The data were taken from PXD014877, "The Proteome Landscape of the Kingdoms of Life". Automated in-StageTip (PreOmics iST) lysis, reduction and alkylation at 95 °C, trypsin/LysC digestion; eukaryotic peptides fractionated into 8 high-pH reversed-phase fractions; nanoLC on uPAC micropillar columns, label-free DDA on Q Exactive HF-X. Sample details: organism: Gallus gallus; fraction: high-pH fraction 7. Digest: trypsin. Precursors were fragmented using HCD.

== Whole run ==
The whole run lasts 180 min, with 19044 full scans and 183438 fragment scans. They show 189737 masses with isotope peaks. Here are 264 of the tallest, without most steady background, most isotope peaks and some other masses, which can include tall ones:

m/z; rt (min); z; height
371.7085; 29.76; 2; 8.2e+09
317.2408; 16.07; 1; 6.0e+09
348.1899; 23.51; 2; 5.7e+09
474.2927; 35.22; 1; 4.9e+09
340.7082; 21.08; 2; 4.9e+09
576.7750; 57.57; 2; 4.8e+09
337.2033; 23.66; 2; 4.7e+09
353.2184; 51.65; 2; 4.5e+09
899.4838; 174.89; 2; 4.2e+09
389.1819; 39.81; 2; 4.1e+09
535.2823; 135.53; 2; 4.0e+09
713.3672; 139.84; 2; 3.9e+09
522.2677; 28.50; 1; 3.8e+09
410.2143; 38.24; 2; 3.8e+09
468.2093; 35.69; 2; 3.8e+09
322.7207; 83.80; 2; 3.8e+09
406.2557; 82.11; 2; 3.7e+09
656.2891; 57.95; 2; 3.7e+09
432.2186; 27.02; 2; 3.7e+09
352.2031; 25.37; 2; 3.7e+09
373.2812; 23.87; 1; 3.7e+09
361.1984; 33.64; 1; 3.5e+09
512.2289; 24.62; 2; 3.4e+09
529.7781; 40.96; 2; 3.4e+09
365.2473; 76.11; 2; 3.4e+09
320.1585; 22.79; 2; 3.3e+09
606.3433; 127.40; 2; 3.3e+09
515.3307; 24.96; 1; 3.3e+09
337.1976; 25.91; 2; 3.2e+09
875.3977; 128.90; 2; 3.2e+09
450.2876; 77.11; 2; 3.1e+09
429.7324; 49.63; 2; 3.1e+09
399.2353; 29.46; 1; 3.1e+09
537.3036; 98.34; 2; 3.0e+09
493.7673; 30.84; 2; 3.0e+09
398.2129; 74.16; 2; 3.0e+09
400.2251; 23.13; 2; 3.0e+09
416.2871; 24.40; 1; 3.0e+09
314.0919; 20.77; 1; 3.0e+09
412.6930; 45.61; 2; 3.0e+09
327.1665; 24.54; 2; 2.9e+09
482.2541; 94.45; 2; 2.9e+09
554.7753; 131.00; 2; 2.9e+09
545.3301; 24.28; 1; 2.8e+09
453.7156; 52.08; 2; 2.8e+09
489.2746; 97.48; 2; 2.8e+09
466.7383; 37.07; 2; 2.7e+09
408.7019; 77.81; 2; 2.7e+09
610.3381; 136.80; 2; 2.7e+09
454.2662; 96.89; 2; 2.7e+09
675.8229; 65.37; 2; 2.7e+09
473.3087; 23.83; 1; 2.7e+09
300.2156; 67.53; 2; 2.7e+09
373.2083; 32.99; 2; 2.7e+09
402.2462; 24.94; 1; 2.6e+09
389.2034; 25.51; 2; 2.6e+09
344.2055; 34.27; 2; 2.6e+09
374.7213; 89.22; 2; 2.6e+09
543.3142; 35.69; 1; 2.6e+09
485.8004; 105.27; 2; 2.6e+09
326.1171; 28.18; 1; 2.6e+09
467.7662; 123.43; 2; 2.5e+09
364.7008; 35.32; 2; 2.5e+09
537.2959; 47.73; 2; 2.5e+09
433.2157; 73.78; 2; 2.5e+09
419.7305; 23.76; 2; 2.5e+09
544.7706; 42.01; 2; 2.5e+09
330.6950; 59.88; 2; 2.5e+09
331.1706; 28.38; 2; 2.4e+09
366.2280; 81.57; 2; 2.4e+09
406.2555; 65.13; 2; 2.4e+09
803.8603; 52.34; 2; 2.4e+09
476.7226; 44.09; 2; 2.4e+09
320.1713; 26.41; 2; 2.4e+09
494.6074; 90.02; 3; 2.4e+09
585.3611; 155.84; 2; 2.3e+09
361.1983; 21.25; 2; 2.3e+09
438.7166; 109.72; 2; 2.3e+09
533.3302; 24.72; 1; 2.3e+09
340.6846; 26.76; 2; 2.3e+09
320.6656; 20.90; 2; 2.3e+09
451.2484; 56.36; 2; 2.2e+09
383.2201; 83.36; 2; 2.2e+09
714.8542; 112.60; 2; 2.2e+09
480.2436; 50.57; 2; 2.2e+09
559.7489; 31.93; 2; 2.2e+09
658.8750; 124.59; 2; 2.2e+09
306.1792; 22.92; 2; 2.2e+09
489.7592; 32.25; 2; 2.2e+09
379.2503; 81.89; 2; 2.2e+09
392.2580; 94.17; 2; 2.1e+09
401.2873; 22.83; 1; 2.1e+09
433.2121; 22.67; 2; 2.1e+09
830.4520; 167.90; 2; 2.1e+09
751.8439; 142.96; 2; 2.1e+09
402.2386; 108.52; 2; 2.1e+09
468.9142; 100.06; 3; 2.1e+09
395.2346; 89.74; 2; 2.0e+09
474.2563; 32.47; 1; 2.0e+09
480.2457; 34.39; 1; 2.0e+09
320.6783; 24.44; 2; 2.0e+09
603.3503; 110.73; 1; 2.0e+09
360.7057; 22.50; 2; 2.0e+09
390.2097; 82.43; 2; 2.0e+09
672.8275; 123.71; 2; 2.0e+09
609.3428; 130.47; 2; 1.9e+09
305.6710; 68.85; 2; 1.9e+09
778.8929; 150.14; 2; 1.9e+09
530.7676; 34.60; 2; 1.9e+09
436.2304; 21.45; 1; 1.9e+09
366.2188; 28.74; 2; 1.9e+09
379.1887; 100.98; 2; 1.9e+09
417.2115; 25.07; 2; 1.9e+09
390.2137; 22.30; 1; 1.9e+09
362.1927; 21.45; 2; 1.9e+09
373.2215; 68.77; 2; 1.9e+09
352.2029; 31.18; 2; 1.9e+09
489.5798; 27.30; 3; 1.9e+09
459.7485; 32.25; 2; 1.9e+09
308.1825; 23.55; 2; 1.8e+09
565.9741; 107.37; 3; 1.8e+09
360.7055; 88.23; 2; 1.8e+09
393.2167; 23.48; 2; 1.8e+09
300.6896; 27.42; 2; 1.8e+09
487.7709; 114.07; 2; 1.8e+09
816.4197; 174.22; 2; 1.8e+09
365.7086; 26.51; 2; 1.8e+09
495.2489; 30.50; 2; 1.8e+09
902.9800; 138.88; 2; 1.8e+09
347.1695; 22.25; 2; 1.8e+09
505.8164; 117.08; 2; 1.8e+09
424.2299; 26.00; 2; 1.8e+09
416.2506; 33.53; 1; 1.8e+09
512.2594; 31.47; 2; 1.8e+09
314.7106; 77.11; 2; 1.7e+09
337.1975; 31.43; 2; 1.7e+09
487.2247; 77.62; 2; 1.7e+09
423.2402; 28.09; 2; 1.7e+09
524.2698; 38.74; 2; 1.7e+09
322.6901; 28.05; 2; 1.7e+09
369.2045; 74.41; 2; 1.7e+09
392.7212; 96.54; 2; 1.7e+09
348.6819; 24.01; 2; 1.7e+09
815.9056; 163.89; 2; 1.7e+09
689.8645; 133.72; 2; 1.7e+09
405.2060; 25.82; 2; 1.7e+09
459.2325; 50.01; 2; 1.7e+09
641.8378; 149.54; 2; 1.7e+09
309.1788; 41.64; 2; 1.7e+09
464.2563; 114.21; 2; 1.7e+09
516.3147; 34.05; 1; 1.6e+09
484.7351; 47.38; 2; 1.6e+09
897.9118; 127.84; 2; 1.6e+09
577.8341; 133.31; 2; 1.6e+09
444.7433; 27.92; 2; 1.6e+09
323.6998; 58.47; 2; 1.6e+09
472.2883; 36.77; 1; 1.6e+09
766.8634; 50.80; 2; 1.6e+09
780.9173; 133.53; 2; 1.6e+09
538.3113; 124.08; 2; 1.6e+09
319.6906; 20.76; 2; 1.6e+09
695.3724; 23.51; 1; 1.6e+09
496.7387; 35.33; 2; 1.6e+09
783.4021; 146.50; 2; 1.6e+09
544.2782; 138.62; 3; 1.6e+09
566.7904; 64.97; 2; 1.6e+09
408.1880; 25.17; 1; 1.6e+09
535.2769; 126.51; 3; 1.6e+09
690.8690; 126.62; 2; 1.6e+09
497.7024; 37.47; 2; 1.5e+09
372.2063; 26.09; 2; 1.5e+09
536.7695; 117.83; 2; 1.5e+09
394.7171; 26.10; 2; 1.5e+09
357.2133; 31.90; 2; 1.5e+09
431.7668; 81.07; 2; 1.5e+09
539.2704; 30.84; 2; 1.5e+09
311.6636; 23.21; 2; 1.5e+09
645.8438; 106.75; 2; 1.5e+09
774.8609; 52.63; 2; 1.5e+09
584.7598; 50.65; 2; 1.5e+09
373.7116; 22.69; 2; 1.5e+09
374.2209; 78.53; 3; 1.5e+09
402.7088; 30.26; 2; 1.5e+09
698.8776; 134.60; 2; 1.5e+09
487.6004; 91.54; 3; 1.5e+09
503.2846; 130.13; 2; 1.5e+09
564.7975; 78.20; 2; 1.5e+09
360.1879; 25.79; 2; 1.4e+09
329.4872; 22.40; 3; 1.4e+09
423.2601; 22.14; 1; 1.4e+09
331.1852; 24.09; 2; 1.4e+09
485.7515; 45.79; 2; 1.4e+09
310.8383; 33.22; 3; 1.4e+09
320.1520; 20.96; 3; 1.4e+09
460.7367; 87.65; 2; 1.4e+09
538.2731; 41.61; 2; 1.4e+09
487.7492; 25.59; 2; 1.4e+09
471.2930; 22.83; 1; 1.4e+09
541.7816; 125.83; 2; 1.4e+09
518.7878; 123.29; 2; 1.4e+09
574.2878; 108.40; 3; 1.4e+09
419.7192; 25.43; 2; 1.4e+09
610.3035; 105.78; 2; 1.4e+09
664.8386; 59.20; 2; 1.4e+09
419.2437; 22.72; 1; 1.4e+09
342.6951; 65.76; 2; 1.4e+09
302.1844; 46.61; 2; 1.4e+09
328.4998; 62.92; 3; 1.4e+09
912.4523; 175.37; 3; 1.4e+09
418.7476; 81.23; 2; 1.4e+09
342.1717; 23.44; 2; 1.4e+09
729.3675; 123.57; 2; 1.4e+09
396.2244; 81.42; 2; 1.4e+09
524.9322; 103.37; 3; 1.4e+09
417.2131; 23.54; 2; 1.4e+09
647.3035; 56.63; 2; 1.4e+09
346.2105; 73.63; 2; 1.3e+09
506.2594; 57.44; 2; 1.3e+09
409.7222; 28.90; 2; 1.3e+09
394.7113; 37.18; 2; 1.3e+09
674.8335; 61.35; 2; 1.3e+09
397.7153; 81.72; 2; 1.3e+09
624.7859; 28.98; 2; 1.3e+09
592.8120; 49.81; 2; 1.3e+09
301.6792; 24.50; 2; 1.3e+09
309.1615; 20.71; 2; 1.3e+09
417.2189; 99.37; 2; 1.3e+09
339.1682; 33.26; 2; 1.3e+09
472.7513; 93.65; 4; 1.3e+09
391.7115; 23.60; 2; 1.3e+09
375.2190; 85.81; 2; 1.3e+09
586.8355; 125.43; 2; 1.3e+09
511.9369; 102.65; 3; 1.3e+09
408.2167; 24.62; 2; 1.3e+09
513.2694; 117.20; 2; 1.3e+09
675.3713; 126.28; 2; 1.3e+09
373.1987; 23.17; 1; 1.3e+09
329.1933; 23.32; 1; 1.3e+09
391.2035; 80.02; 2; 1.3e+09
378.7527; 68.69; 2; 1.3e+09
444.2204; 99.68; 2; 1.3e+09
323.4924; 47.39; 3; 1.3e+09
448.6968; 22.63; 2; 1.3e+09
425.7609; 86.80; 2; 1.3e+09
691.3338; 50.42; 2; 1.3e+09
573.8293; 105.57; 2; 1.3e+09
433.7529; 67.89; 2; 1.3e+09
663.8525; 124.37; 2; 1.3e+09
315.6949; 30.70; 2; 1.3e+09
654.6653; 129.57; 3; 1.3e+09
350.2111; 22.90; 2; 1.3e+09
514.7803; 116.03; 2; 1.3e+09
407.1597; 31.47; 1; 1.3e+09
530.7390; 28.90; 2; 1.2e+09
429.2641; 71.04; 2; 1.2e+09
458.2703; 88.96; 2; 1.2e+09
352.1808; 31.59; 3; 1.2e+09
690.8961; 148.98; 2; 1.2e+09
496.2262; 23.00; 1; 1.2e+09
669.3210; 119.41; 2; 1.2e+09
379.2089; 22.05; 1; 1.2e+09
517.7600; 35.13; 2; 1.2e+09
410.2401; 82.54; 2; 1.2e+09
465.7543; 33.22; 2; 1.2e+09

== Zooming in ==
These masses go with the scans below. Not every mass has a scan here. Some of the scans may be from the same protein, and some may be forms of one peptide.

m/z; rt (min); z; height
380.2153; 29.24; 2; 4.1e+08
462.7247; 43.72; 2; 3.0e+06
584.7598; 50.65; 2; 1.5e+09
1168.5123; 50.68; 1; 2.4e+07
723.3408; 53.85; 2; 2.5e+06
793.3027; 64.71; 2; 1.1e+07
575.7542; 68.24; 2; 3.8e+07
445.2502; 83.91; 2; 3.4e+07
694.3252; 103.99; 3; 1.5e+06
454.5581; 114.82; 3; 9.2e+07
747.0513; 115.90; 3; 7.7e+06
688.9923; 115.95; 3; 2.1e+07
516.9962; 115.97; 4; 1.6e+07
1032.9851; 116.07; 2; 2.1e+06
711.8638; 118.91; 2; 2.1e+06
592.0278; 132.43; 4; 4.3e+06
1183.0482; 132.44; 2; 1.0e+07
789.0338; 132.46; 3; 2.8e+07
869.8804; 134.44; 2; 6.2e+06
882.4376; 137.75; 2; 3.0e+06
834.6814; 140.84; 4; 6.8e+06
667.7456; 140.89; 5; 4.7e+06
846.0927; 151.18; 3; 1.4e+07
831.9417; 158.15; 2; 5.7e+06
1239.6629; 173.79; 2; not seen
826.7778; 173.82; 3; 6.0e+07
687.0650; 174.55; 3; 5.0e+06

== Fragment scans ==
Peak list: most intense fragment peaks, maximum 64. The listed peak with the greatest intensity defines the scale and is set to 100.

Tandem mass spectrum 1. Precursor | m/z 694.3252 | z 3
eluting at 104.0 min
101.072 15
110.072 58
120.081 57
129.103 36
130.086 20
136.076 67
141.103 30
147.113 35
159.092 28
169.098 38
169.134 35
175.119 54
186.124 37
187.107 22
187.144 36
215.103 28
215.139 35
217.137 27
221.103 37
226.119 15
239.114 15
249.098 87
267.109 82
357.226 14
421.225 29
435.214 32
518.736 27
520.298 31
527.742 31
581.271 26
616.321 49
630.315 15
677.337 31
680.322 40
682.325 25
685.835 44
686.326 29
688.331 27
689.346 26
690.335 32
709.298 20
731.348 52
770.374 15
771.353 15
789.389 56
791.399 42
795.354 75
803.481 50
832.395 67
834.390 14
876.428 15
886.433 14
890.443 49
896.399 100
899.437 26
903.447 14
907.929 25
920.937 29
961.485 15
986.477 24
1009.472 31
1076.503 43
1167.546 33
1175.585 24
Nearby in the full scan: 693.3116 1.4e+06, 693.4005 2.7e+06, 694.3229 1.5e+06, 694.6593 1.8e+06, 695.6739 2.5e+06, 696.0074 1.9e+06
Fragment annotation: 110.072 = immonium H; 120.081 = immonium F; 159.092 = immonium W; 175.119 = y1; 239.114 = a2; 249.098 = b2-H2O; 267.109 = b2; 357.226 = y3-CH4SO; 421.225 = y3; 520.298 = y4; 527.742 = b8-H2O^2; 616.321 = y5-CH4SO; 680.322 = y5; 688.331 = parent-H2O^3; 731.348 = y6-CH4SO; 795.354 = y6; 832.395 = y7-CH4SO; 834.390 = y13^2; 896.399 = y7; 907.929 = y14^2; 1009.472 = y8; 1167.546 = y10
Likeliest peptide: EHFEK[Carbamidomethyl]WGTLTDC[Carbamidomethyl]VVM[Oxidation]R
ID confidence: moderate, 65%
Not ruled out: EHFE[Carbamidomethyl]KWGTLTDC[Carbamidomethyl]VVM[Oxidation]R (very weak, 5%); anything else (very weak, 30%)

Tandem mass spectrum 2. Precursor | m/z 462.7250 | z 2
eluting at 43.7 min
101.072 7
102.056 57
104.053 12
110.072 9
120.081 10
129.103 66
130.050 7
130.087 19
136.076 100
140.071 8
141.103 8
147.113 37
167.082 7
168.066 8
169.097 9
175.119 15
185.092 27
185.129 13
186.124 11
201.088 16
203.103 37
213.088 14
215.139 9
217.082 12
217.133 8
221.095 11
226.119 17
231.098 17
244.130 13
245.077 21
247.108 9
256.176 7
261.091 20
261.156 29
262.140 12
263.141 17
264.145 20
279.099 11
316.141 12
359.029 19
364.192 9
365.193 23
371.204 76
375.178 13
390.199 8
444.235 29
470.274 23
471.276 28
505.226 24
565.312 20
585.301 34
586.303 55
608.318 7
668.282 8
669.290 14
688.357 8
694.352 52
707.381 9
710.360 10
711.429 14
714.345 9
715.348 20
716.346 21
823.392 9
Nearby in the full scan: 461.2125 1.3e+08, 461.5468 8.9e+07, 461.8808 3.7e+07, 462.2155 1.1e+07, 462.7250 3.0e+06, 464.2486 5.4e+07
Fragment annotation: 102.056 = immonium E; 136.076 = immonium Y; 175.119 = y1; 203.103 = a2; 213.088 = b2-H2O; 231.098 = b2; 565.312 = y4; 694.352 = y5; 823.392 = y6
Likeliest peptide: TEEYNLR
ID confidence: weak, 55%
Not ruled out: TEENYIR (very weak, 10%); KGFSDENK (very weak, 5%); anything else (very weak, 30%)

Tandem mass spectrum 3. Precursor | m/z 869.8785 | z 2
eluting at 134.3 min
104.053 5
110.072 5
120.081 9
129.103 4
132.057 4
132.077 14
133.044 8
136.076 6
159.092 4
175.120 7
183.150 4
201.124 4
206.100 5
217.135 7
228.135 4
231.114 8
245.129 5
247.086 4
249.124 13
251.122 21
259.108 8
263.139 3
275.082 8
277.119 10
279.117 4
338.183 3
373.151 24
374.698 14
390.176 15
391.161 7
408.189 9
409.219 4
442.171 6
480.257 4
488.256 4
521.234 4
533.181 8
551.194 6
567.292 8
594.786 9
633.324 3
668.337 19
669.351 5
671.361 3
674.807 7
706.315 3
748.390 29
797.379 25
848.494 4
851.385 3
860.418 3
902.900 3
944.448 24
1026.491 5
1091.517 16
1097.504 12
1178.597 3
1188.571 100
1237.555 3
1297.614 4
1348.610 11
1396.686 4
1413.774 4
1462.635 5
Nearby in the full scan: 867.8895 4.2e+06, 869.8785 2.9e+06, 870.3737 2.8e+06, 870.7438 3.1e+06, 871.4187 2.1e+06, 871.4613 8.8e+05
Fragment annotation: 120.081 = immonium F; 133.044 = immonium C(cam); 136.076 = immonium Y; 175.120 = y1; 217.135 = int PF-CO; 245.129 = int PF; 247.086 = int NC[Carbamidomethyl]-CO; 249.124 = a2; 259.108 = b2-H2O; 275.082 = int NC[Carbamidomethyl]; 277.119 = b2; 338.183 = y2; 373.151 = b3-H2O; 391.161 = b3; 409.219 = y3; 480.257 = y4; 533.181 = b4-H2O; 551.194 = b4; 567.292 = y5; 594.786 = y10^2; 668.337 = y6; 674.807 = y11^2; 797.379 = y7; 944.448 = y8; 1091.517 = y9; 1188.571 = y10; 1348.610 = y11; 1462.635 = y12
Likeliest peptide: EFNC[Carbamidomethyl]PFFETSAAYR
ID confidence: very strong, 99%

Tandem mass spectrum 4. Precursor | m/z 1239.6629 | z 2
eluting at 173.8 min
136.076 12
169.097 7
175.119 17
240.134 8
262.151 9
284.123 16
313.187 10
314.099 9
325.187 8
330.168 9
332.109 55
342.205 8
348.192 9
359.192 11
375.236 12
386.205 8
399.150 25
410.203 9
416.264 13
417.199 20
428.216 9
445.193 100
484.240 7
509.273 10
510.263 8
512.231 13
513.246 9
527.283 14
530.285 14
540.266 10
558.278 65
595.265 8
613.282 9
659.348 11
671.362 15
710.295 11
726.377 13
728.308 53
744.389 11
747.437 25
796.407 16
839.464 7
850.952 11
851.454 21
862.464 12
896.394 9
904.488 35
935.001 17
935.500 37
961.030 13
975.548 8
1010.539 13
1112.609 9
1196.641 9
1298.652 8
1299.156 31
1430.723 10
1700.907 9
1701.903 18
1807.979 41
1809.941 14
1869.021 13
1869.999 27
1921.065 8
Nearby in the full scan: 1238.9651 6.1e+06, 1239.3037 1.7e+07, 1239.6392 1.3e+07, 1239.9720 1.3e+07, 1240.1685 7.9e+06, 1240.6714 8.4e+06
Fragment annotation: 175.119 = y1; 314.099 = b3-H2O; 325.187 = int PIN; 330.168 = int TDL; 332.109 = b3; 342.205 = int DLI; 416.264 = y3; 417.199 = a4; 445.193 = b4; 530.285 = a5; 540.266 = b5-H2O; 558.278 = b5; 659.348 = y5; 671.362 = b6; 796.407 = y6; 904.488 = y16^2; 961.030 = y17^2; 1010.539 = y8; 1196.641 = y10; 1807.979 = y16; 1921.065 = y17
Likeliest peptide: DTDLILPINSSLSVTLHQDQLR
ID confidence: strong, 90%

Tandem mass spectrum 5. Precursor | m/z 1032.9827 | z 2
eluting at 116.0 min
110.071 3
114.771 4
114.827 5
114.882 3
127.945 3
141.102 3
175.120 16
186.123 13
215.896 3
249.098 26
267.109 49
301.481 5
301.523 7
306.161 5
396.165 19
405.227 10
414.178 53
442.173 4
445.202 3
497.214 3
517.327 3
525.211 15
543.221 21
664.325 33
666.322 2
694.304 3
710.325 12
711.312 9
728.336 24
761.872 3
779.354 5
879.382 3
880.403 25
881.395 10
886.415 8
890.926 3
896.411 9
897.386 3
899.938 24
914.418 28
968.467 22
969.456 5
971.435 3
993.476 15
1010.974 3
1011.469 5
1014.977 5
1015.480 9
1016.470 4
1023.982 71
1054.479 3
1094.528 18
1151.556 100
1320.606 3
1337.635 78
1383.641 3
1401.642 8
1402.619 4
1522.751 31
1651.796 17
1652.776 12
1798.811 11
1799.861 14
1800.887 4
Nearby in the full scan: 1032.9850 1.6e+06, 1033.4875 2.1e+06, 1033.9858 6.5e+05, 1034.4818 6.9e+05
Fragment annotation: 110.071 = immonium H; 175.120 = y1; 249.098 = b2-H2O; 267.109 = b2; 306.161 = y2; 396.165 = b3-H2O; 405.227 = y3; 414.178 = b3; 525.211 = b4-H2O; 543.221 = b4; 664.325 = y5; 710.325 = b5-H2O; 711.312 = b5-NH3; 728.336 = b5; 761.872 = y12^2; 779.354 = y6; 880.403 = y7; 886.415 = a6; 890.926 = y14-H2O^2; 896.411 = b6-H2O; 897.386 = b6-NH3; 899.938 = y14^2; 914.418 = b6; 968.467 = y15^2; 971.435 = b7; 993.476 = y8; 1023.982 = parent-H2O^2; 1054.479 = b8-H2O; 1094.528 = y9; 1151.556 = y10; 1320.606 = y11-NH3; 1337.635 = y11; 1383.641 = b11-H2O; 1401.642 = b11; 1522.751 = y12; 1651.796 = y13
Likeliest peptide: EHFEK[Carbamidomethyl]WGTLTDC[Carbamidomethyl]VVMR
ID confidence: strong, 90%

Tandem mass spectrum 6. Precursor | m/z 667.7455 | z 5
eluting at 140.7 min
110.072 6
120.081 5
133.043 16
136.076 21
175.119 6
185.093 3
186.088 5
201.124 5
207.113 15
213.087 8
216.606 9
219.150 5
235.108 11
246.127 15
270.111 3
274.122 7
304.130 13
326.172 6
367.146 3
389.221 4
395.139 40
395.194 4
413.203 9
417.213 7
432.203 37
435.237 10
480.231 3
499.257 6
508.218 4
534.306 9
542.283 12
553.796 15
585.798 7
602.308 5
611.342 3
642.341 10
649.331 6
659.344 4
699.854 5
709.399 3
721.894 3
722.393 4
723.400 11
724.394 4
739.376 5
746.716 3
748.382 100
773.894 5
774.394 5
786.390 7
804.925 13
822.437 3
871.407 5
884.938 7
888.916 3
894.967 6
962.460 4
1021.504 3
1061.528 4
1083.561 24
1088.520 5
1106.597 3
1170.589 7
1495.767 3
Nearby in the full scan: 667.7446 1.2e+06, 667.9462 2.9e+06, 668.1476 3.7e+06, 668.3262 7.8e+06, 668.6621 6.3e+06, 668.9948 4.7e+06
Fragment annotation: 110.072 = immonium H; 133.043 = immonium C(cam); 136.076 = immonium Y; 175.119 = y1; 216.606 = y3^2; 432.203 = y3; 602.308 = y5; 723.400 = b13^2; 746.716 = b20^3; 773.894 = y14^2; 774.394 = y14^2 13C; 871.407 = y8; 888.916 = y16^2; 894.967 = b16^2
Likeliest peptide: YVLHTK[Carbamidomethyl]PGPGPQLLDDPSQHLLGPDGLPC[Carbamidomethyl]R
ID confidence: very weak, 25%
Not ruled out: YVLH[Carbamidomethyl]TKPGPGPQLLDDPSQHLLGPDGLPC[Carbamidomethyl]R (very weak, 10%); anything else (moderate, 65%)

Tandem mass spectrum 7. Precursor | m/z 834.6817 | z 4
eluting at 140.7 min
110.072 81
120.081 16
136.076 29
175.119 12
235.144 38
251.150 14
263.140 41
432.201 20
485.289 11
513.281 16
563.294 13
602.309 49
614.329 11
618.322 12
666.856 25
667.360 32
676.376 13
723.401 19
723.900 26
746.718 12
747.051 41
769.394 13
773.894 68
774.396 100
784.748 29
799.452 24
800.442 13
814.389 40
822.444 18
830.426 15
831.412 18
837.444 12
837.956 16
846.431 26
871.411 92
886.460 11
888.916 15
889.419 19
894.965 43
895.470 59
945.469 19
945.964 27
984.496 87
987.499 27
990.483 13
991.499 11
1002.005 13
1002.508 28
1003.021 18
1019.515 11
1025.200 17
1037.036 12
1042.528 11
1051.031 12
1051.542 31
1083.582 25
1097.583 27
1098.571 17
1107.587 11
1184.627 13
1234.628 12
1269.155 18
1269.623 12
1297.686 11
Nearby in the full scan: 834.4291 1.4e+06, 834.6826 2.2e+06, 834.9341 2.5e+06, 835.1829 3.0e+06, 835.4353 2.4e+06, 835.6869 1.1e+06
Fragment annotation: 110.072 = immonium H; 136.076 = immonium Y; 175.119 = y1; 235.144 = a2; 251.150 = int LH; 263.140 = b2; 432.201 = y3; 485.289 = a4; 513.281 = b4; 563.294 = int PSQHL; 602.309 = y5; 614.329 = b5; 667.360 = b12^2; 676.376 = int PSQHLL; 723.900 = b13^2; 747.051 = b20^3; 773.894 = y14^2; 774.396 = y14^2 13C; 784.748 = b21^3; 800.442 = b6; 814.389 = y7; 822.444 = b22^3; 830.426 = parent-NH3^4; 831.412 = y15^2; 837.956 = b15^2; 871.411 = y8; 886.460 = b16-H2O^2; 888.916 = y16^2; 889.419 = y16^2 13C; 895.470 = b16^2; 945.469 = y17^2; 945.964 = y17^2 13C; 984.496 = y9; 987.499 = b18^2; 1002.005 = y18^2; 1002.508 = y18^2 13C; 1025.200 = y28^3; 1042.528 = b19-H2O^2; 1051.542 = b9; 1097.583 = y10; 1234.628 = y11
Likeliest peptide: YVLHTK[Carboxymethyl]PGPGPQLLDDPSQHLLGPDGLPC[Carbamidomethyl]R
ID confidence: moderate, 70%
Not ruled out: anything else (very weak, 30%)

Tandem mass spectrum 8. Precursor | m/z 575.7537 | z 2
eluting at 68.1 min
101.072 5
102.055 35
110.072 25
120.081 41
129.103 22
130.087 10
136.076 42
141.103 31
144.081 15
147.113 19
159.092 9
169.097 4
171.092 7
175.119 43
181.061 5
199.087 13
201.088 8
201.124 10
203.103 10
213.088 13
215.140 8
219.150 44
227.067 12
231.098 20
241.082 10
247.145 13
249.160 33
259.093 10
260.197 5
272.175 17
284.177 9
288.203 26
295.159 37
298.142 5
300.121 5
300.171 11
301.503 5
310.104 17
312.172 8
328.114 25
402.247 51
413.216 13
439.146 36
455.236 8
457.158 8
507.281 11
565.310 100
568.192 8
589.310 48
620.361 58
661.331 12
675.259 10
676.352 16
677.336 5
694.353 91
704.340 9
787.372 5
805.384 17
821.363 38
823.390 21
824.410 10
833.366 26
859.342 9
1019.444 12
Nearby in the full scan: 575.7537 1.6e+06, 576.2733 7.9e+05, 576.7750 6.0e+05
Fragment annotation: 102.055 = a1; 136.076 = immonium Y; 175.119 = y1; 203.103 = int TE-CO; 213.088 = int TE-H2O; 227.067 = b2; 231.098 = int TE; 241.082 = int EE-H2O; 259.093 = int EE; 288.203 = y2; 300.121 = a3; 310.104 = b3-H2O; 328.114 = b3; 402.247 = y3; 439.146 = b4-H2O; 457.158 = b4; 565.310 = y4; 568.192 = b5-H2O; 694.353 = y5; 805.384 = y6-H2O; 823.390 = y6
Likeliest peptide: ED[Dehydrated]TEEYNLR
ID confidence: weak, 50%
Not ruled out: EDT[Dehydrated]EEYNLR (very weak, 20%); E[Dehydrated]DTEEYNLR (very weak, 15%); anything else (very weak, 15%)

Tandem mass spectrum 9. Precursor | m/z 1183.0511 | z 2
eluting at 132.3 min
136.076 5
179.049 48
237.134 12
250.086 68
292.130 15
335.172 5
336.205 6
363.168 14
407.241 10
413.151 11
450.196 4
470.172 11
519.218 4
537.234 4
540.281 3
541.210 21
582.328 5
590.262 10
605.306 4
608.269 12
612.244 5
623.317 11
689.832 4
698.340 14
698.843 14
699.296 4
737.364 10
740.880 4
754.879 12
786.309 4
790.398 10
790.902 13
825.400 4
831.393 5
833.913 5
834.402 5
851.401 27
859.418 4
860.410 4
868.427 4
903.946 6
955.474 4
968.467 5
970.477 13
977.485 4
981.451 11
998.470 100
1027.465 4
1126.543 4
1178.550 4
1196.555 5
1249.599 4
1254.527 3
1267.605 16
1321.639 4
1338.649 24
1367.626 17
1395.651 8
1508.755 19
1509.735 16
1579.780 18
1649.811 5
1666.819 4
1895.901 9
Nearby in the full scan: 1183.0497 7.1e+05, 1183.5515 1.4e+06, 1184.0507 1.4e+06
Fragment annotation: 136.076 = immonium Y; 179.049 = y1; 237.134 = b2; 250.086 = y2; 292.130 = int AGY; 336.205 = b3; 363.168 = int AAGY; 407.241 = b4; 413.151 = y3; 470.172 = y4; 541.210 = y5; 605.306 = b6-H2O; 612.244 = y6; 623.317 = b6; 689.832 = b14-NH3^2; 698.340 = b14^2; 698.843 = b14^2 13C; 737.364 = b7; 754.879 = b15^2; 786.309 = y8; 790.398 = b16^2; 790.902 = b16^2 13C; 825.400 = b17-NH3^2; 833.913 = b17^2; 851.401 = b8; 868.427 = b18-H2O^2; 903.946 = b19-H2O^2; 968.467 = b21-NH3^2; 970.477 = a9; 981.451 = b9-NH3; 998.470 = b9; 1027.465 = y11; 1178.550 = b11-H2O; 1196.555 = b11; 1249.599 = b12-H2O; 1267.605 = b12; 1338.649 = b13; 1367.626 = y15; 1395.651 = b14; 1508.755 = b15; 1579.780 = b16; 1649.811 = b17-NH3; 1666.819 = b17; 1895.901 = b20
Likeliest peptide: VHVASENNFPTAAGLASSAAGYAC[Carbamidomethyl]
ID confidence: very strong, 99%

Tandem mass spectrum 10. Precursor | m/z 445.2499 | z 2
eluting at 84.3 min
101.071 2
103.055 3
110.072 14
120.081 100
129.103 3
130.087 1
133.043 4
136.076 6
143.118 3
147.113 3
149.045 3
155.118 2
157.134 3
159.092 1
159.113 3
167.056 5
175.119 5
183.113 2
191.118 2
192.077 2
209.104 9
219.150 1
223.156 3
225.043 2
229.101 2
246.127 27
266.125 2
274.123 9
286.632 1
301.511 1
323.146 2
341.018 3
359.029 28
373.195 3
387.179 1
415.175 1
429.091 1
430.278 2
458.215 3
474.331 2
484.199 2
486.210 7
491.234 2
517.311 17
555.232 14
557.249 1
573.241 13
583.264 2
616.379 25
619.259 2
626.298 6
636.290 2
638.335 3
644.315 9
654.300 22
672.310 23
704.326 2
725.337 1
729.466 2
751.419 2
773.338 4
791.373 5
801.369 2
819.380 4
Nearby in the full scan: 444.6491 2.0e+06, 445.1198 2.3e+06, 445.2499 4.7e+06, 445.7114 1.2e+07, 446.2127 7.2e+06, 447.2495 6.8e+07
Fragment annotation: 133.043 = a1; 175.119 = y1; 246.127 = a2; 274.123 = b2; 373.195 = b3; 430.278 = y4; 517.311 = y5; 616.379 = y6; 729.466 = y7
Likeliest peptide: C[Carbamidomethyl]LVSALAR
ID confidence: strong, 95%

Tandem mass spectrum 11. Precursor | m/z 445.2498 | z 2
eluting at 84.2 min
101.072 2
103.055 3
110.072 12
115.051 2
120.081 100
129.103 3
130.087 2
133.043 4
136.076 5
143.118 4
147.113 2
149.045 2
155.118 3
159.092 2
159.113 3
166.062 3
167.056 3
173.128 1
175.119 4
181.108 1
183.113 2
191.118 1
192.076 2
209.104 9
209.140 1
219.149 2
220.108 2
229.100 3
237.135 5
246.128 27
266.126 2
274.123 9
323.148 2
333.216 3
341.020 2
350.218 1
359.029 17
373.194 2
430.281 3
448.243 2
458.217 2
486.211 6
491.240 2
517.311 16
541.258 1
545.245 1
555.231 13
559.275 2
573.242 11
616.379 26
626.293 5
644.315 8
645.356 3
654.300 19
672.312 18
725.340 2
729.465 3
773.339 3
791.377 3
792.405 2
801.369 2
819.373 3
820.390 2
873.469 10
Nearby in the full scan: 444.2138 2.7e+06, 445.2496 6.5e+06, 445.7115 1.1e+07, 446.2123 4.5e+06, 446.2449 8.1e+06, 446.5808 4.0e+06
Same precursor as scan 10 and at about the same time. Shared peaks include that scan's b2, b3, y1, y4, y5, y6 and y7.
Fragment annotation: 133.043 = a1; 175.119 = y1; 246.128 = a2; 274.123 = b2; 373.194 = b3; 430.281 = y4; 517.311 = y5; 616.379 = y6; 729.465 = y7
Likeliest peptide: C[Carbamidomethyl]LVSALAR
ID confidence: strong, 95%

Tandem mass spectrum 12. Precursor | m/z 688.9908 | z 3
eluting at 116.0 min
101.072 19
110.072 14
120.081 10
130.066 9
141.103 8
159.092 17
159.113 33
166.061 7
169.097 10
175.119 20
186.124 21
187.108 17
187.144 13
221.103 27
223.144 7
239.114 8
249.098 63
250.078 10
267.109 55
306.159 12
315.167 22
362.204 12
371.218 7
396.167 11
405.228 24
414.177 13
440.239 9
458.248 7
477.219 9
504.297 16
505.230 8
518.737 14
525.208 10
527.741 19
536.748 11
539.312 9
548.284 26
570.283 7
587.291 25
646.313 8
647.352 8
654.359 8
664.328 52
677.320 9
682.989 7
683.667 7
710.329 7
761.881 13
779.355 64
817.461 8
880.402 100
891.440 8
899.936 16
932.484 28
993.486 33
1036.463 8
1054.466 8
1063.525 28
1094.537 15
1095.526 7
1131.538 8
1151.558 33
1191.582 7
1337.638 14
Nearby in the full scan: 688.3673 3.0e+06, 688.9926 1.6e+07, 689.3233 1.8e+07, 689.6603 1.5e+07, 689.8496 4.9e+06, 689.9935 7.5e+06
Same neutral mass as scan 5, at another charge and at about the same time. Shared peaks include that scan's y6, y7, y8, y9, y10, y11, y12^2 and y14^2.
Fragment annotation: 110.072 = immonium H; 120.081 = immonium F; 159.092 = immonium W; 175.119 = y1; 239.114 = a2; 249.098 = b2-H2O; 267.109 = b2; 306.159 = y2; 315.167 = int EK[Carbamidomethyl]; 396.167 = b3-H2O; 405.228 = y3; 414.177 = b3; 477.219 = b7-H2O^2; 504.297 = y4; 525.208 = b4-H2O; 527.741 = b8-H2O^2; 536.748 = b8^2; 664.328 = y5; 682.989 = parent-H2O^3; 710.329 = b5-H2O; 761.881 = y12^2; 779.355 = y6; 880.402 = y7; 899.936 = y14^2; 993.486 = y8; 1054.466 = b8-H2O; 1094.537 = y9; 1151.558 = y10; 1337.638 = y11
Likeliest peptide: EHFEK[Carbamidomethyl]WGTLTDC[Carbamidomethyl]VVMR
ID confidence: strong, 90%

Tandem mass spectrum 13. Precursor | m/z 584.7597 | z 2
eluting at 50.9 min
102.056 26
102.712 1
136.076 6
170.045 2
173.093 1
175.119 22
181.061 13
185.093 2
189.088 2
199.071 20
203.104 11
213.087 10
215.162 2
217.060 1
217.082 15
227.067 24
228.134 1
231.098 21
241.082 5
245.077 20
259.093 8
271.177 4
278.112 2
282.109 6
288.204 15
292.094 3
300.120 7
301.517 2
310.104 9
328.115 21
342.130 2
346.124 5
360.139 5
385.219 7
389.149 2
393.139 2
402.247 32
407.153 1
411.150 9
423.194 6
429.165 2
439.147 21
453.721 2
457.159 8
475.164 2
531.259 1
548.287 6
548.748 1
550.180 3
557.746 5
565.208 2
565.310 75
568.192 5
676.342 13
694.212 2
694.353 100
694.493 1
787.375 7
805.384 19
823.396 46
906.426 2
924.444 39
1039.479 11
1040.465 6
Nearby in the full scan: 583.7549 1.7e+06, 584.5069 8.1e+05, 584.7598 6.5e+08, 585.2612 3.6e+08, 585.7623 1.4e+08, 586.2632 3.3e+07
Fragment annotation: 102.056 = a1; 136.076 = immonium Y; 175.119 = y1; 203.104 = int TE-CO; 213.087 = int TE-H2O; 217.082 = a2; 227.067 = b2-H2O; 228.134 = int NL; 231.098 = int TE; 241.082 = int EE-H2O; 245.077 = b2; 259.093 = int EE; 271.177 = y2-NH3; 278.112 = int YN; 288.204 = y2; 328.115 = b3-H2O; 342.130 = int TEE-H2O; 346.124 = b3; 360.139 = int TEE; 385.219 = y3-NH3; 402.247 = y3; 453.721 = y7-H2O^2; 457.159 = b4-H2O; 475.164 = b4; 548.287 = y4-NH3; 565.310 = y4; 676.342 = y5-H2O; 694.353 = y5; 805.384 = y6-H2O; 823.396 = y6; 906.426 = y7-H2O; 924.444 = y7; 1039.479 = y8
Likeliest peptide: EDTEEYNLR
ID confidence: very strong, 99%

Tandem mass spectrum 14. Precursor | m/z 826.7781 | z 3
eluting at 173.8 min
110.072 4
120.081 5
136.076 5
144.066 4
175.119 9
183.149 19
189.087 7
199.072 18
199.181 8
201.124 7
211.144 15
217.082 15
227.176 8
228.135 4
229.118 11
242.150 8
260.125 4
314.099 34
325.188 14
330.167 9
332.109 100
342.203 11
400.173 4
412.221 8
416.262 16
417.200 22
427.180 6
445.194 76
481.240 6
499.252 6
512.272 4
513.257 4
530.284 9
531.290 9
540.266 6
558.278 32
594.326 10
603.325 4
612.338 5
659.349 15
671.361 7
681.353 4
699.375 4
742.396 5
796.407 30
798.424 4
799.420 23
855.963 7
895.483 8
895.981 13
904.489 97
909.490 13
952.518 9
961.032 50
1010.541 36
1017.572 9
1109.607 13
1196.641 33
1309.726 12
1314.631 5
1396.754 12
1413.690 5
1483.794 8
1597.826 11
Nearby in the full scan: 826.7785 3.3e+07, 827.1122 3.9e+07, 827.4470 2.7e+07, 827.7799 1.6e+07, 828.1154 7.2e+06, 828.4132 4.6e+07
The same neutral mass as scan 4, at another charge and at about the same time. The peaks in common include that scan's y1, y3, y5, y6, y8, y10, y16^2 and y17^2.
Fragment annotation: 110.072 = immonium H; 175.119 = y1; 183.149 = int LP-CO; 189.087 = a2; 199.072 = b2-H2O; 199.181 = int LI-CO; 201.124 = int SL; 211.144 = int LP; 217.082 = b2; 227.176 = int LI; 228.135 = int IN; 229.118 = int DL; 242.150 = int QL; 314.099 = b3-H2O; 325.188 = int PIN; 330.167 = int TDL; 332.109 = b3; 342.203 = int DLI; 412.221 = int PINS; 416.262 = y3; 417.200 = a4; 427.180 = b4-H2O; 445.194 = b4; 499.252 = int PINSS; 530.284 = a5; 531.290 = y4; 540.266 = b5-H2O; 558.278 = b5; 612.338 = int PINSSL; 659.349 = y5; 671.361 = b6; 742.396 = y13^2; 796.407 = y6; 799.420 = y14^2; 855.963 = y15^2; 895.483 = y16-H2O^2; 895.981 = y16-NH3^2; 904.489 = y16^2; 909.490 = y7; 952.518 = y17-NH3^2; 961.032 = y17^2; 1010.541 = y8; 1017.572 = y18^2; 1109.607 = y9; 1196.641 = y10; 1309.726 = y11; 1396.754 = y12; 1483.794 = y13; 1597.826 = y14
Likeliest peptide: DTDLILPINSSLSVTLHQDQLR
ID confidence: very strong, 99%

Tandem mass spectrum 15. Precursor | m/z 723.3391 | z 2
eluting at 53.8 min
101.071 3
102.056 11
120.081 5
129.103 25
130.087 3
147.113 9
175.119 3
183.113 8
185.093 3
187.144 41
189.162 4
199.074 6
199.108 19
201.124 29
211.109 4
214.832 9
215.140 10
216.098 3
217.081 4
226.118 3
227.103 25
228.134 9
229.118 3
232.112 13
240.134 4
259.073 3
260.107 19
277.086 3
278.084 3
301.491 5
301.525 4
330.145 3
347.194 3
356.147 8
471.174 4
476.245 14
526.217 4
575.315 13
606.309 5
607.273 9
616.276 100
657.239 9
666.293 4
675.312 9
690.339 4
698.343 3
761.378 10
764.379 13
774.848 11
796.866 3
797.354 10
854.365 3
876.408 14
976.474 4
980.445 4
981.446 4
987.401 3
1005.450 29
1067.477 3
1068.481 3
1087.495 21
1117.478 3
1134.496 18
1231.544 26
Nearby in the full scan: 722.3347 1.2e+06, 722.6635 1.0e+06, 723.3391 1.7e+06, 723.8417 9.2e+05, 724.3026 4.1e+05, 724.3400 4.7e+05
Fragment annotation: 101.071 = immonium Q; 102.056 = immonium E; 129.103 = y1-H2O; 130.087 = y1-NH3; 147.113 = y1; 187.144 = a2; 199.108 = int PE-CO; 215.140 = b2; 227.103 = int PE; 356.147 = int PEE; 471.174 = int PEED; 476.245 = y5; 575.315 = y6; 607.273 = y12-H2O^2; 616.276 = y12^2; 657.239 = int PEEDAD; 690.339 = y7; 761.378 = y8; 876.408 = y9; 1005.450 = y10; 1117.478 = y11-NH3; 1134.496 = y11; 1231.544 = y12
Likeliest peptide: TIPEEDADVGQGSK
ID confidence: very strong, 99%

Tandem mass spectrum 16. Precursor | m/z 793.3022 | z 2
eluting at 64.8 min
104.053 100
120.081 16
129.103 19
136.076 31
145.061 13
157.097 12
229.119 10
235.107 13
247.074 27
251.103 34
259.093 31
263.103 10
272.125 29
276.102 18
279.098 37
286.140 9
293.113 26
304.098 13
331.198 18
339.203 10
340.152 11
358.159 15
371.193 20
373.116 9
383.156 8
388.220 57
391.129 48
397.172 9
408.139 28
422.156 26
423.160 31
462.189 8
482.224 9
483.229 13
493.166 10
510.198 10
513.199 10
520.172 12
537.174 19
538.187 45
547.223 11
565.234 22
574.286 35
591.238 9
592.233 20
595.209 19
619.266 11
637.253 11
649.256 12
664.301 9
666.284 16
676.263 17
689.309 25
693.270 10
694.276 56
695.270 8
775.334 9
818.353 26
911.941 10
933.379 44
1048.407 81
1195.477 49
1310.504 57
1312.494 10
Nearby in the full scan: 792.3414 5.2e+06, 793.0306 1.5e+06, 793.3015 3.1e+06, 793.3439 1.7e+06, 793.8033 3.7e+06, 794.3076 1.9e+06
Fragment annotation: 104.053 = immonium M; 120.081 = immonium F; 129.103 = y1-H2O; 145.061 = b2; 235.107 = int DF-CO; 247.074 = int MD; 263.103 = int DF; 276.102 = b3; 304.098 = int GMD; 331.198 = y3; 371.193 = y4-NH3; 373.116 = b4-H2O; 388.220 = y4; 391.129 = b4; 574.286 = y6; 689.309 = y7; 818.353 = y8; 933.379 = y9; 1048.407 = y10; 1195.477 = y11; 1310.504 = y12
Likeliest peptide: SGMDFDDEDGEGPSK
ID confidence: very strong, 99%

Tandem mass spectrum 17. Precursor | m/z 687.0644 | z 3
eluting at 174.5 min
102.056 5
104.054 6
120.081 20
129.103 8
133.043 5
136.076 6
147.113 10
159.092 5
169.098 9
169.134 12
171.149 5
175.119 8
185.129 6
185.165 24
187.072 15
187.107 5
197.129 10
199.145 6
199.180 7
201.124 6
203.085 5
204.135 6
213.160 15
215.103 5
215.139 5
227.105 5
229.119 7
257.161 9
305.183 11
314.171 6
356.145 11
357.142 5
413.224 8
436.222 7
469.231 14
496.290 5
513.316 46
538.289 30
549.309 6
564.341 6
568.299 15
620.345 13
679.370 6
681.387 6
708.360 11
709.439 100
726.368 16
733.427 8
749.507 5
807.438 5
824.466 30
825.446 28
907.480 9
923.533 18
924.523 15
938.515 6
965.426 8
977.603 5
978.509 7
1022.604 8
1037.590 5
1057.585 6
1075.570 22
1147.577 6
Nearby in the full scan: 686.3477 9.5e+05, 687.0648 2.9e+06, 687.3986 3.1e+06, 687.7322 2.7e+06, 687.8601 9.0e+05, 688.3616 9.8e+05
Fragment annotation: 102.056 = immonium E; 169.098 = int VS-H2O; 169.134 = int PV-CO; 171.149 = int VV-CO; 175.119 = y1; 185.129 = int AI; 185.165 = a2; 187.107 = int VS; 197.129 = int PV; 199.145 = int VV; 213.160 = b2; 215.103 = int VD; 227.105 = int PE; 257.161 = y5^2; 314.171 = int VVD; 356.145 = int PEE; 469.231 = int LPEE; 496.290 = y5-NH3; 513.316 = y5; 568.299 = b5; 681.387 = b6; 709.439 = y7; 807.438 = y8-NH3; 824.466 = y8; 923.533 = y9; 938.515 = b9; 1022.604 = y10; 1037.590 = b10
Likeliest peptide: VLPEELVSAVVVDPVPGAIR
ID confidence: very strong, 99%

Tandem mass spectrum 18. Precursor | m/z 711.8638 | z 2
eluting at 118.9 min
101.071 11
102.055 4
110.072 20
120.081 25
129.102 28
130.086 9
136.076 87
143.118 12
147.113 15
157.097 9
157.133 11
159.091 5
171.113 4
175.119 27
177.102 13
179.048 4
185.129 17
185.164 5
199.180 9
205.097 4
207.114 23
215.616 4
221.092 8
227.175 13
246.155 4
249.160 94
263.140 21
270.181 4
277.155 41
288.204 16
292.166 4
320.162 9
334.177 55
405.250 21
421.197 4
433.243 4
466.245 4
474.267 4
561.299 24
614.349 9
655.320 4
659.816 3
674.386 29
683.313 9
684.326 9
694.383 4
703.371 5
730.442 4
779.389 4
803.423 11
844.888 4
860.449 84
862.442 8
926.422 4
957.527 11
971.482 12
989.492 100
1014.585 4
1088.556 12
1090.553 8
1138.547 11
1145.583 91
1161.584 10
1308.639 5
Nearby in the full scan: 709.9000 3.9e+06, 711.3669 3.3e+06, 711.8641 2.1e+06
Fragment annotation: 102.055 = immonium E; 129.102 = int GV-CO; 136.076 = immonium Y; 143.118 = int VA-CO; 157.097 = int GV; 171.113 = int VA; 175.119 = y1; 221.092 = int YG; 246.155 = y2; 249.160 = a2; 277.155 = b2; 320.162 = int YGV; 334.177 = b3; 405.250 = a4; 433.243 = b4; 474.267 = y4; 561.299 = y5; 674.386 = y6; 803.423 = y7; 860.449 = y8; 971.482 = y9-H2O; 989.492 = y9; 1088.556 = y10; 1145.583 = y11; 1308.639 = y12
Likeliest peptide: LYGVEGELSEVAR selected as M+1
ID confidence: strong, 90%

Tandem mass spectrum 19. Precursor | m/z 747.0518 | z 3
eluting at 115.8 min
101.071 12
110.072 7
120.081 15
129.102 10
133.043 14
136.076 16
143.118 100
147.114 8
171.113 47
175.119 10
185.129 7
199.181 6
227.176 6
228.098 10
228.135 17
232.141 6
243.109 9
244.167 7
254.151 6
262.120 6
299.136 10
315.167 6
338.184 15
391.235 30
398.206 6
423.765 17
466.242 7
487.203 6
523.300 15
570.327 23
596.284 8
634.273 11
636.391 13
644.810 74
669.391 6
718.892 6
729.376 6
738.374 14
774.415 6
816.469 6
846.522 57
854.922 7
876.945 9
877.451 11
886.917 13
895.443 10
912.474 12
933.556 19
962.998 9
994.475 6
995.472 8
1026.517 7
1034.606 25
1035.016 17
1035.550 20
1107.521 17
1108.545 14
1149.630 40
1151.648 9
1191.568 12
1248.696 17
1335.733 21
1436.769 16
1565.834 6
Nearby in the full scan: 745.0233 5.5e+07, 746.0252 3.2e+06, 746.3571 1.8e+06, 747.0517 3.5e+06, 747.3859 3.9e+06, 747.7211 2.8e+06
Fragment annotation: 101.071 = immonium Q; 136.076 = immonium Y; 143.118 = a2; 171.113 = b2; 175.119 = y1; 199.181 = int LL-CO; 227.176 = int LL; 228.135 = b3; 315.167 = b4; 338.184 = y2; 398.206 = b5-H2O; 423.765 = y6^2; 523.300 = y3; 636.391 = y4; 718.892 = y12^2; 774.415 = y13-NH3^2; 846.522 = y6; 912.474 = y16^2; 933.556 = y7; 962.998 = y17^2; 1026.517 = y19-NH3^2; 1034.606 = y8; 1035.016 = y19^2; 1149.630 = y9; 1248.696 = y10; 1335.733 = y11; 1436.769 = y12
Likeliest peptide: AVGSTAGMQTSVDTSPLLK[Carbamidomethyl]YR
ID confidence: strong, 90%

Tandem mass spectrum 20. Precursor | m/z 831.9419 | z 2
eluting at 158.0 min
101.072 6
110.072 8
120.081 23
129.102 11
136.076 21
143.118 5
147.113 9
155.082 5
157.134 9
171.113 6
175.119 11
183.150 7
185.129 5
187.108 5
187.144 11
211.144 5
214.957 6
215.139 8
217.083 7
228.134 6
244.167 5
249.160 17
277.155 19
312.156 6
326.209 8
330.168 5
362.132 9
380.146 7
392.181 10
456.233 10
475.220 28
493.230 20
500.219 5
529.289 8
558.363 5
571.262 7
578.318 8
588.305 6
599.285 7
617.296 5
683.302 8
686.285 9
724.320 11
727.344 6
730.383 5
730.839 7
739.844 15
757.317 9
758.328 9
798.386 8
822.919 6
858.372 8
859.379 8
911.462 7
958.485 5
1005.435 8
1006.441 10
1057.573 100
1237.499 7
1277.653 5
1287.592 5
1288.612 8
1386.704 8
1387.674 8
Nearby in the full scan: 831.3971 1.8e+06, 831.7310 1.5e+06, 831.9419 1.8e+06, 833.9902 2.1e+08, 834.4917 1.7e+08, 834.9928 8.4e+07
Fragment annotation: 101.072 = immonium Q; 129.102 = y1-H2O; 136.076 = immonium Y; 147.113 = y1; 249.160 = a2; 277.155 = b2; 312.156 = int DTI-H2O; 330.168 = int DTI; 362.132 = int YDT-H2O; 380.146 = int YDT; 392.181 = b3; 475.220 = b4-H2O; 493.230 = b4; 500.219 = int PC[Carbamidomethyl]IE; 529.289 = y9^2; 558.363 = y5; 588.305 = b5-H2O; 599.285 = int PC[Carbamidomethyl]IEV; 727.344 = int PC[Carbamidomethyl]IEVQ; 958.485 = b8-H2O; 1057.573 = y9
Likeliest peptide: LYDTIPC[Carbamidomethyl]IEVQALK
ID confidence: strong, 90%

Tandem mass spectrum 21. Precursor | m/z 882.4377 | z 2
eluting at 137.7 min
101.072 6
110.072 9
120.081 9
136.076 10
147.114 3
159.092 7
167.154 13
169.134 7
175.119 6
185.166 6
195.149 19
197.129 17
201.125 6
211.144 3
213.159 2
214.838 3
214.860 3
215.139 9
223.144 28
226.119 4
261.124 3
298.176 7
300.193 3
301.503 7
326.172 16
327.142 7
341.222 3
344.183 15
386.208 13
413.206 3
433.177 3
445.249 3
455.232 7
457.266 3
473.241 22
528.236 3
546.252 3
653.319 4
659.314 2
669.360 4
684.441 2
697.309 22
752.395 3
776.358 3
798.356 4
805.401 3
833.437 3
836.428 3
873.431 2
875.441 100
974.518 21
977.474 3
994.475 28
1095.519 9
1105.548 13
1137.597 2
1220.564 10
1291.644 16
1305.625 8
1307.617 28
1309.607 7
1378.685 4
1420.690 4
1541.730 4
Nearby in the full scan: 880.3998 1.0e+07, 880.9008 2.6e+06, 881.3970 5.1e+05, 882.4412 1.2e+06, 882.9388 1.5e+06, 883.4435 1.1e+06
Fragment annotation: 175.119 = y1; 197.129 = b2-H2O; 201.125 = int LS; 215.139 = b2; 298.176 = int VPT; 326.172 = b3-H2O; 344.183 = b3; 433.177 = int SDMV; 457.266 = b4; 873.431 = parent-H2O^2; 875.441 = y8; 974.518 = y9; 1105.548 = y10; 1220.564 = y11; 1307.617 = y12; 1420.690 = y13
Likeliest peptide: ITELSDMVPTC[Carbamidomethyl]SALAR
ID confidence: very strong, 99%

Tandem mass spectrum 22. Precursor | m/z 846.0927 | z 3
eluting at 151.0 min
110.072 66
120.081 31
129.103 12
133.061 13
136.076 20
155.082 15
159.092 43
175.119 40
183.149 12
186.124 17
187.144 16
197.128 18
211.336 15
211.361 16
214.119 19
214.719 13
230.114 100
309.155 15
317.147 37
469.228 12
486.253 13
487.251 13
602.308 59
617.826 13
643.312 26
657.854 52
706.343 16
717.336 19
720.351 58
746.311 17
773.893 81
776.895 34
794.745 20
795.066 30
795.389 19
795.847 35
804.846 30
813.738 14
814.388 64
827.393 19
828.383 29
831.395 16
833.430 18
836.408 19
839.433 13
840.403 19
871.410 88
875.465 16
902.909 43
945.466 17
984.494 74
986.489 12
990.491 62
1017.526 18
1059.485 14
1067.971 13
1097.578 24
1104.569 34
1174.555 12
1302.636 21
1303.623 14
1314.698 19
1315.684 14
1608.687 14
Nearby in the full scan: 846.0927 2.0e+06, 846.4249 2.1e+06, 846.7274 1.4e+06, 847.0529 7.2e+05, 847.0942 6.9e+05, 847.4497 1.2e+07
Fragment annotation: 110.072 = immonium H; 155.082 = b2; 175.119 = y1; 309.155 = b4; 602.308 = y5; 617.826 = y11^2; 717.336 = y6; 720.351 = b14^2; 773.893 = y14^2; 776.895 = b15^2; 813.738 = y23^3; 814.388 = y7; 833.430 = b16^2; 871.410 = y8; 875.465 = b9; 945.466 = y17^2; 984.494 = y9; 990.491 = b10; 1097.578 = y10; 1302.636 = b13
Likeliest peptide: PGPGPQLLDDPSQHLLGPDGLPC[Carbamidomethyl]R
ID confidence: very strong, 99%

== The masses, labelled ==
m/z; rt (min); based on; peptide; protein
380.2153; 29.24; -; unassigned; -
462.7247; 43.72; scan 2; TEEYNLR (uncertain); HNRNPA3, if the peptide is right
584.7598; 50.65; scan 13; EDTEEYNLR; HNRNPA3
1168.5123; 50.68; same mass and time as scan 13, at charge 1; EDTEEYNLR; HNRNPA3
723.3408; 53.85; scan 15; TIPEEDADVGQGSK; ARNT2
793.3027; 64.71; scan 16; SGMDFDDEDGEGPSK; ARNT2
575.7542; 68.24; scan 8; ED[Dehydrated]TEEYNLR (site uncertain); HNRNPA3
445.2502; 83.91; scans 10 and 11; C[Carbamidomethyl]LVSALAR; MVD
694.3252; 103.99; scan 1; EHFEK[Carbamidomethyl]WGTLTDC[Carbamidomethyl]VVM[Oxidation]R (uncertain); HNRNPA3, if the peptide is right
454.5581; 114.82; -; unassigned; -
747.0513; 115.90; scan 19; AVGSTAGMQTSVDTSPLLK[Carbamidomethyl]YR; MVD
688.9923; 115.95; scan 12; EHFEK[Carbamidomethyl]WGTLTDC[Carbamidomethyl]VVMR; HNRNPA3
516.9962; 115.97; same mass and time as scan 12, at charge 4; EHFEK[Carbamidomethyl]WGTLTDC[Carbamidomethyl]VVMR; HNRNPA3
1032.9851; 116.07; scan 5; EHFEK[Carbamidomethyl]WGTLTDC[Carbamidomethyl]VVMR; HNRNPA3
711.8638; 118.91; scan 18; LYGVEGELSEVAR selected as M+1; MVD
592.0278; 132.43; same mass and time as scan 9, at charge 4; VHVASENNFPTAAGLASSAAGYAC[Carbamidomethyl]; MVD
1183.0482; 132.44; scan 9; VHVASENNFPTAAGLASSAAGYAC[Carbamidomethyl]; MVD
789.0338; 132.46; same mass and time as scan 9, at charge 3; VHVASENNFPTAAGLASSAAGYAC[Carbamidomethyl]; MVD
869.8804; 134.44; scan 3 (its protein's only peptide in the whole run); EFNC[Carbamidomethyl]PFFETSAAYR; RIT1 (rests on one peptide)
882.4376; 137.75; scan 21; ITELSDMVPTC[Carbamidomethyl]SALAR; ARNT2 (or a close relative)
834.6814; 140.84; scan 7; YVLHTK[Carboxymethyl]PGPGPQLLDDPSQHLLGPDGLPC[Carbamidomethyl]R (uncertain); MVD, if the peptide is right
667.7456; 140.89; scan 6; YVLHTK[Carbamidomethyl]PGPGPQLLDDPSQHLLGPDGLPC[Carbamidomethyl]R (only a guess); MVD, if the peptide is right
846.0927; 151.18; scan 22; PGPGPQLLDDPSQHLLGPDGLPC[Carbamidomethyl]R; MVD
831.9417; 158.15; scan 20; LYDTIPC[Carbamidomethyl]IEVQALK; F-box/WD repeat-containing protein 5 (Q5F4C2)
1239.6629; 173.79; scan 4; DTDLILPINSSLSVTLHQDQLR; MVD
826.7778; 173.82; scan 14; DTDLILPINSSLSVTLHQDQLR; MVD
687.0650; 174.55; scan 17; VLPEELVSAVVVDPVPGAIR; MVD

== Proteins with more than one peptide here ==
- Scans 4, 9, 10, 11, 14, 17, 18, 19 and 22: 7 peptides of Diphosphomevalonate decarboxylase (MVD, A0A8V0Y2W7). These scans cover residues 69-90, 149-192, 247-267, 388-407 and 414-437 of its 439 residues. Scans 6 and 7 may belong here too.
- Scans 5, 8, 12 and 13: 2 peptides of Heterogeneous nuclear ribonucleoprotein A3 (HNRNPA3, P51991, Homo sapiens). These scans cover residues 53-68 and 135-143 of its 378 residues. Scans 1 and 2 may belong here too.
- Scans 15, 16 and 21: 3 peptides of Aryl hydrocarbon receptor nuclear translocator 2 (ARNT2, Q9HBZ2, Homo sapiens). These scans cover residues 48-62, 83-98 and 295-308 of its 717 residues. 1 of the peptides could also come from a close relative.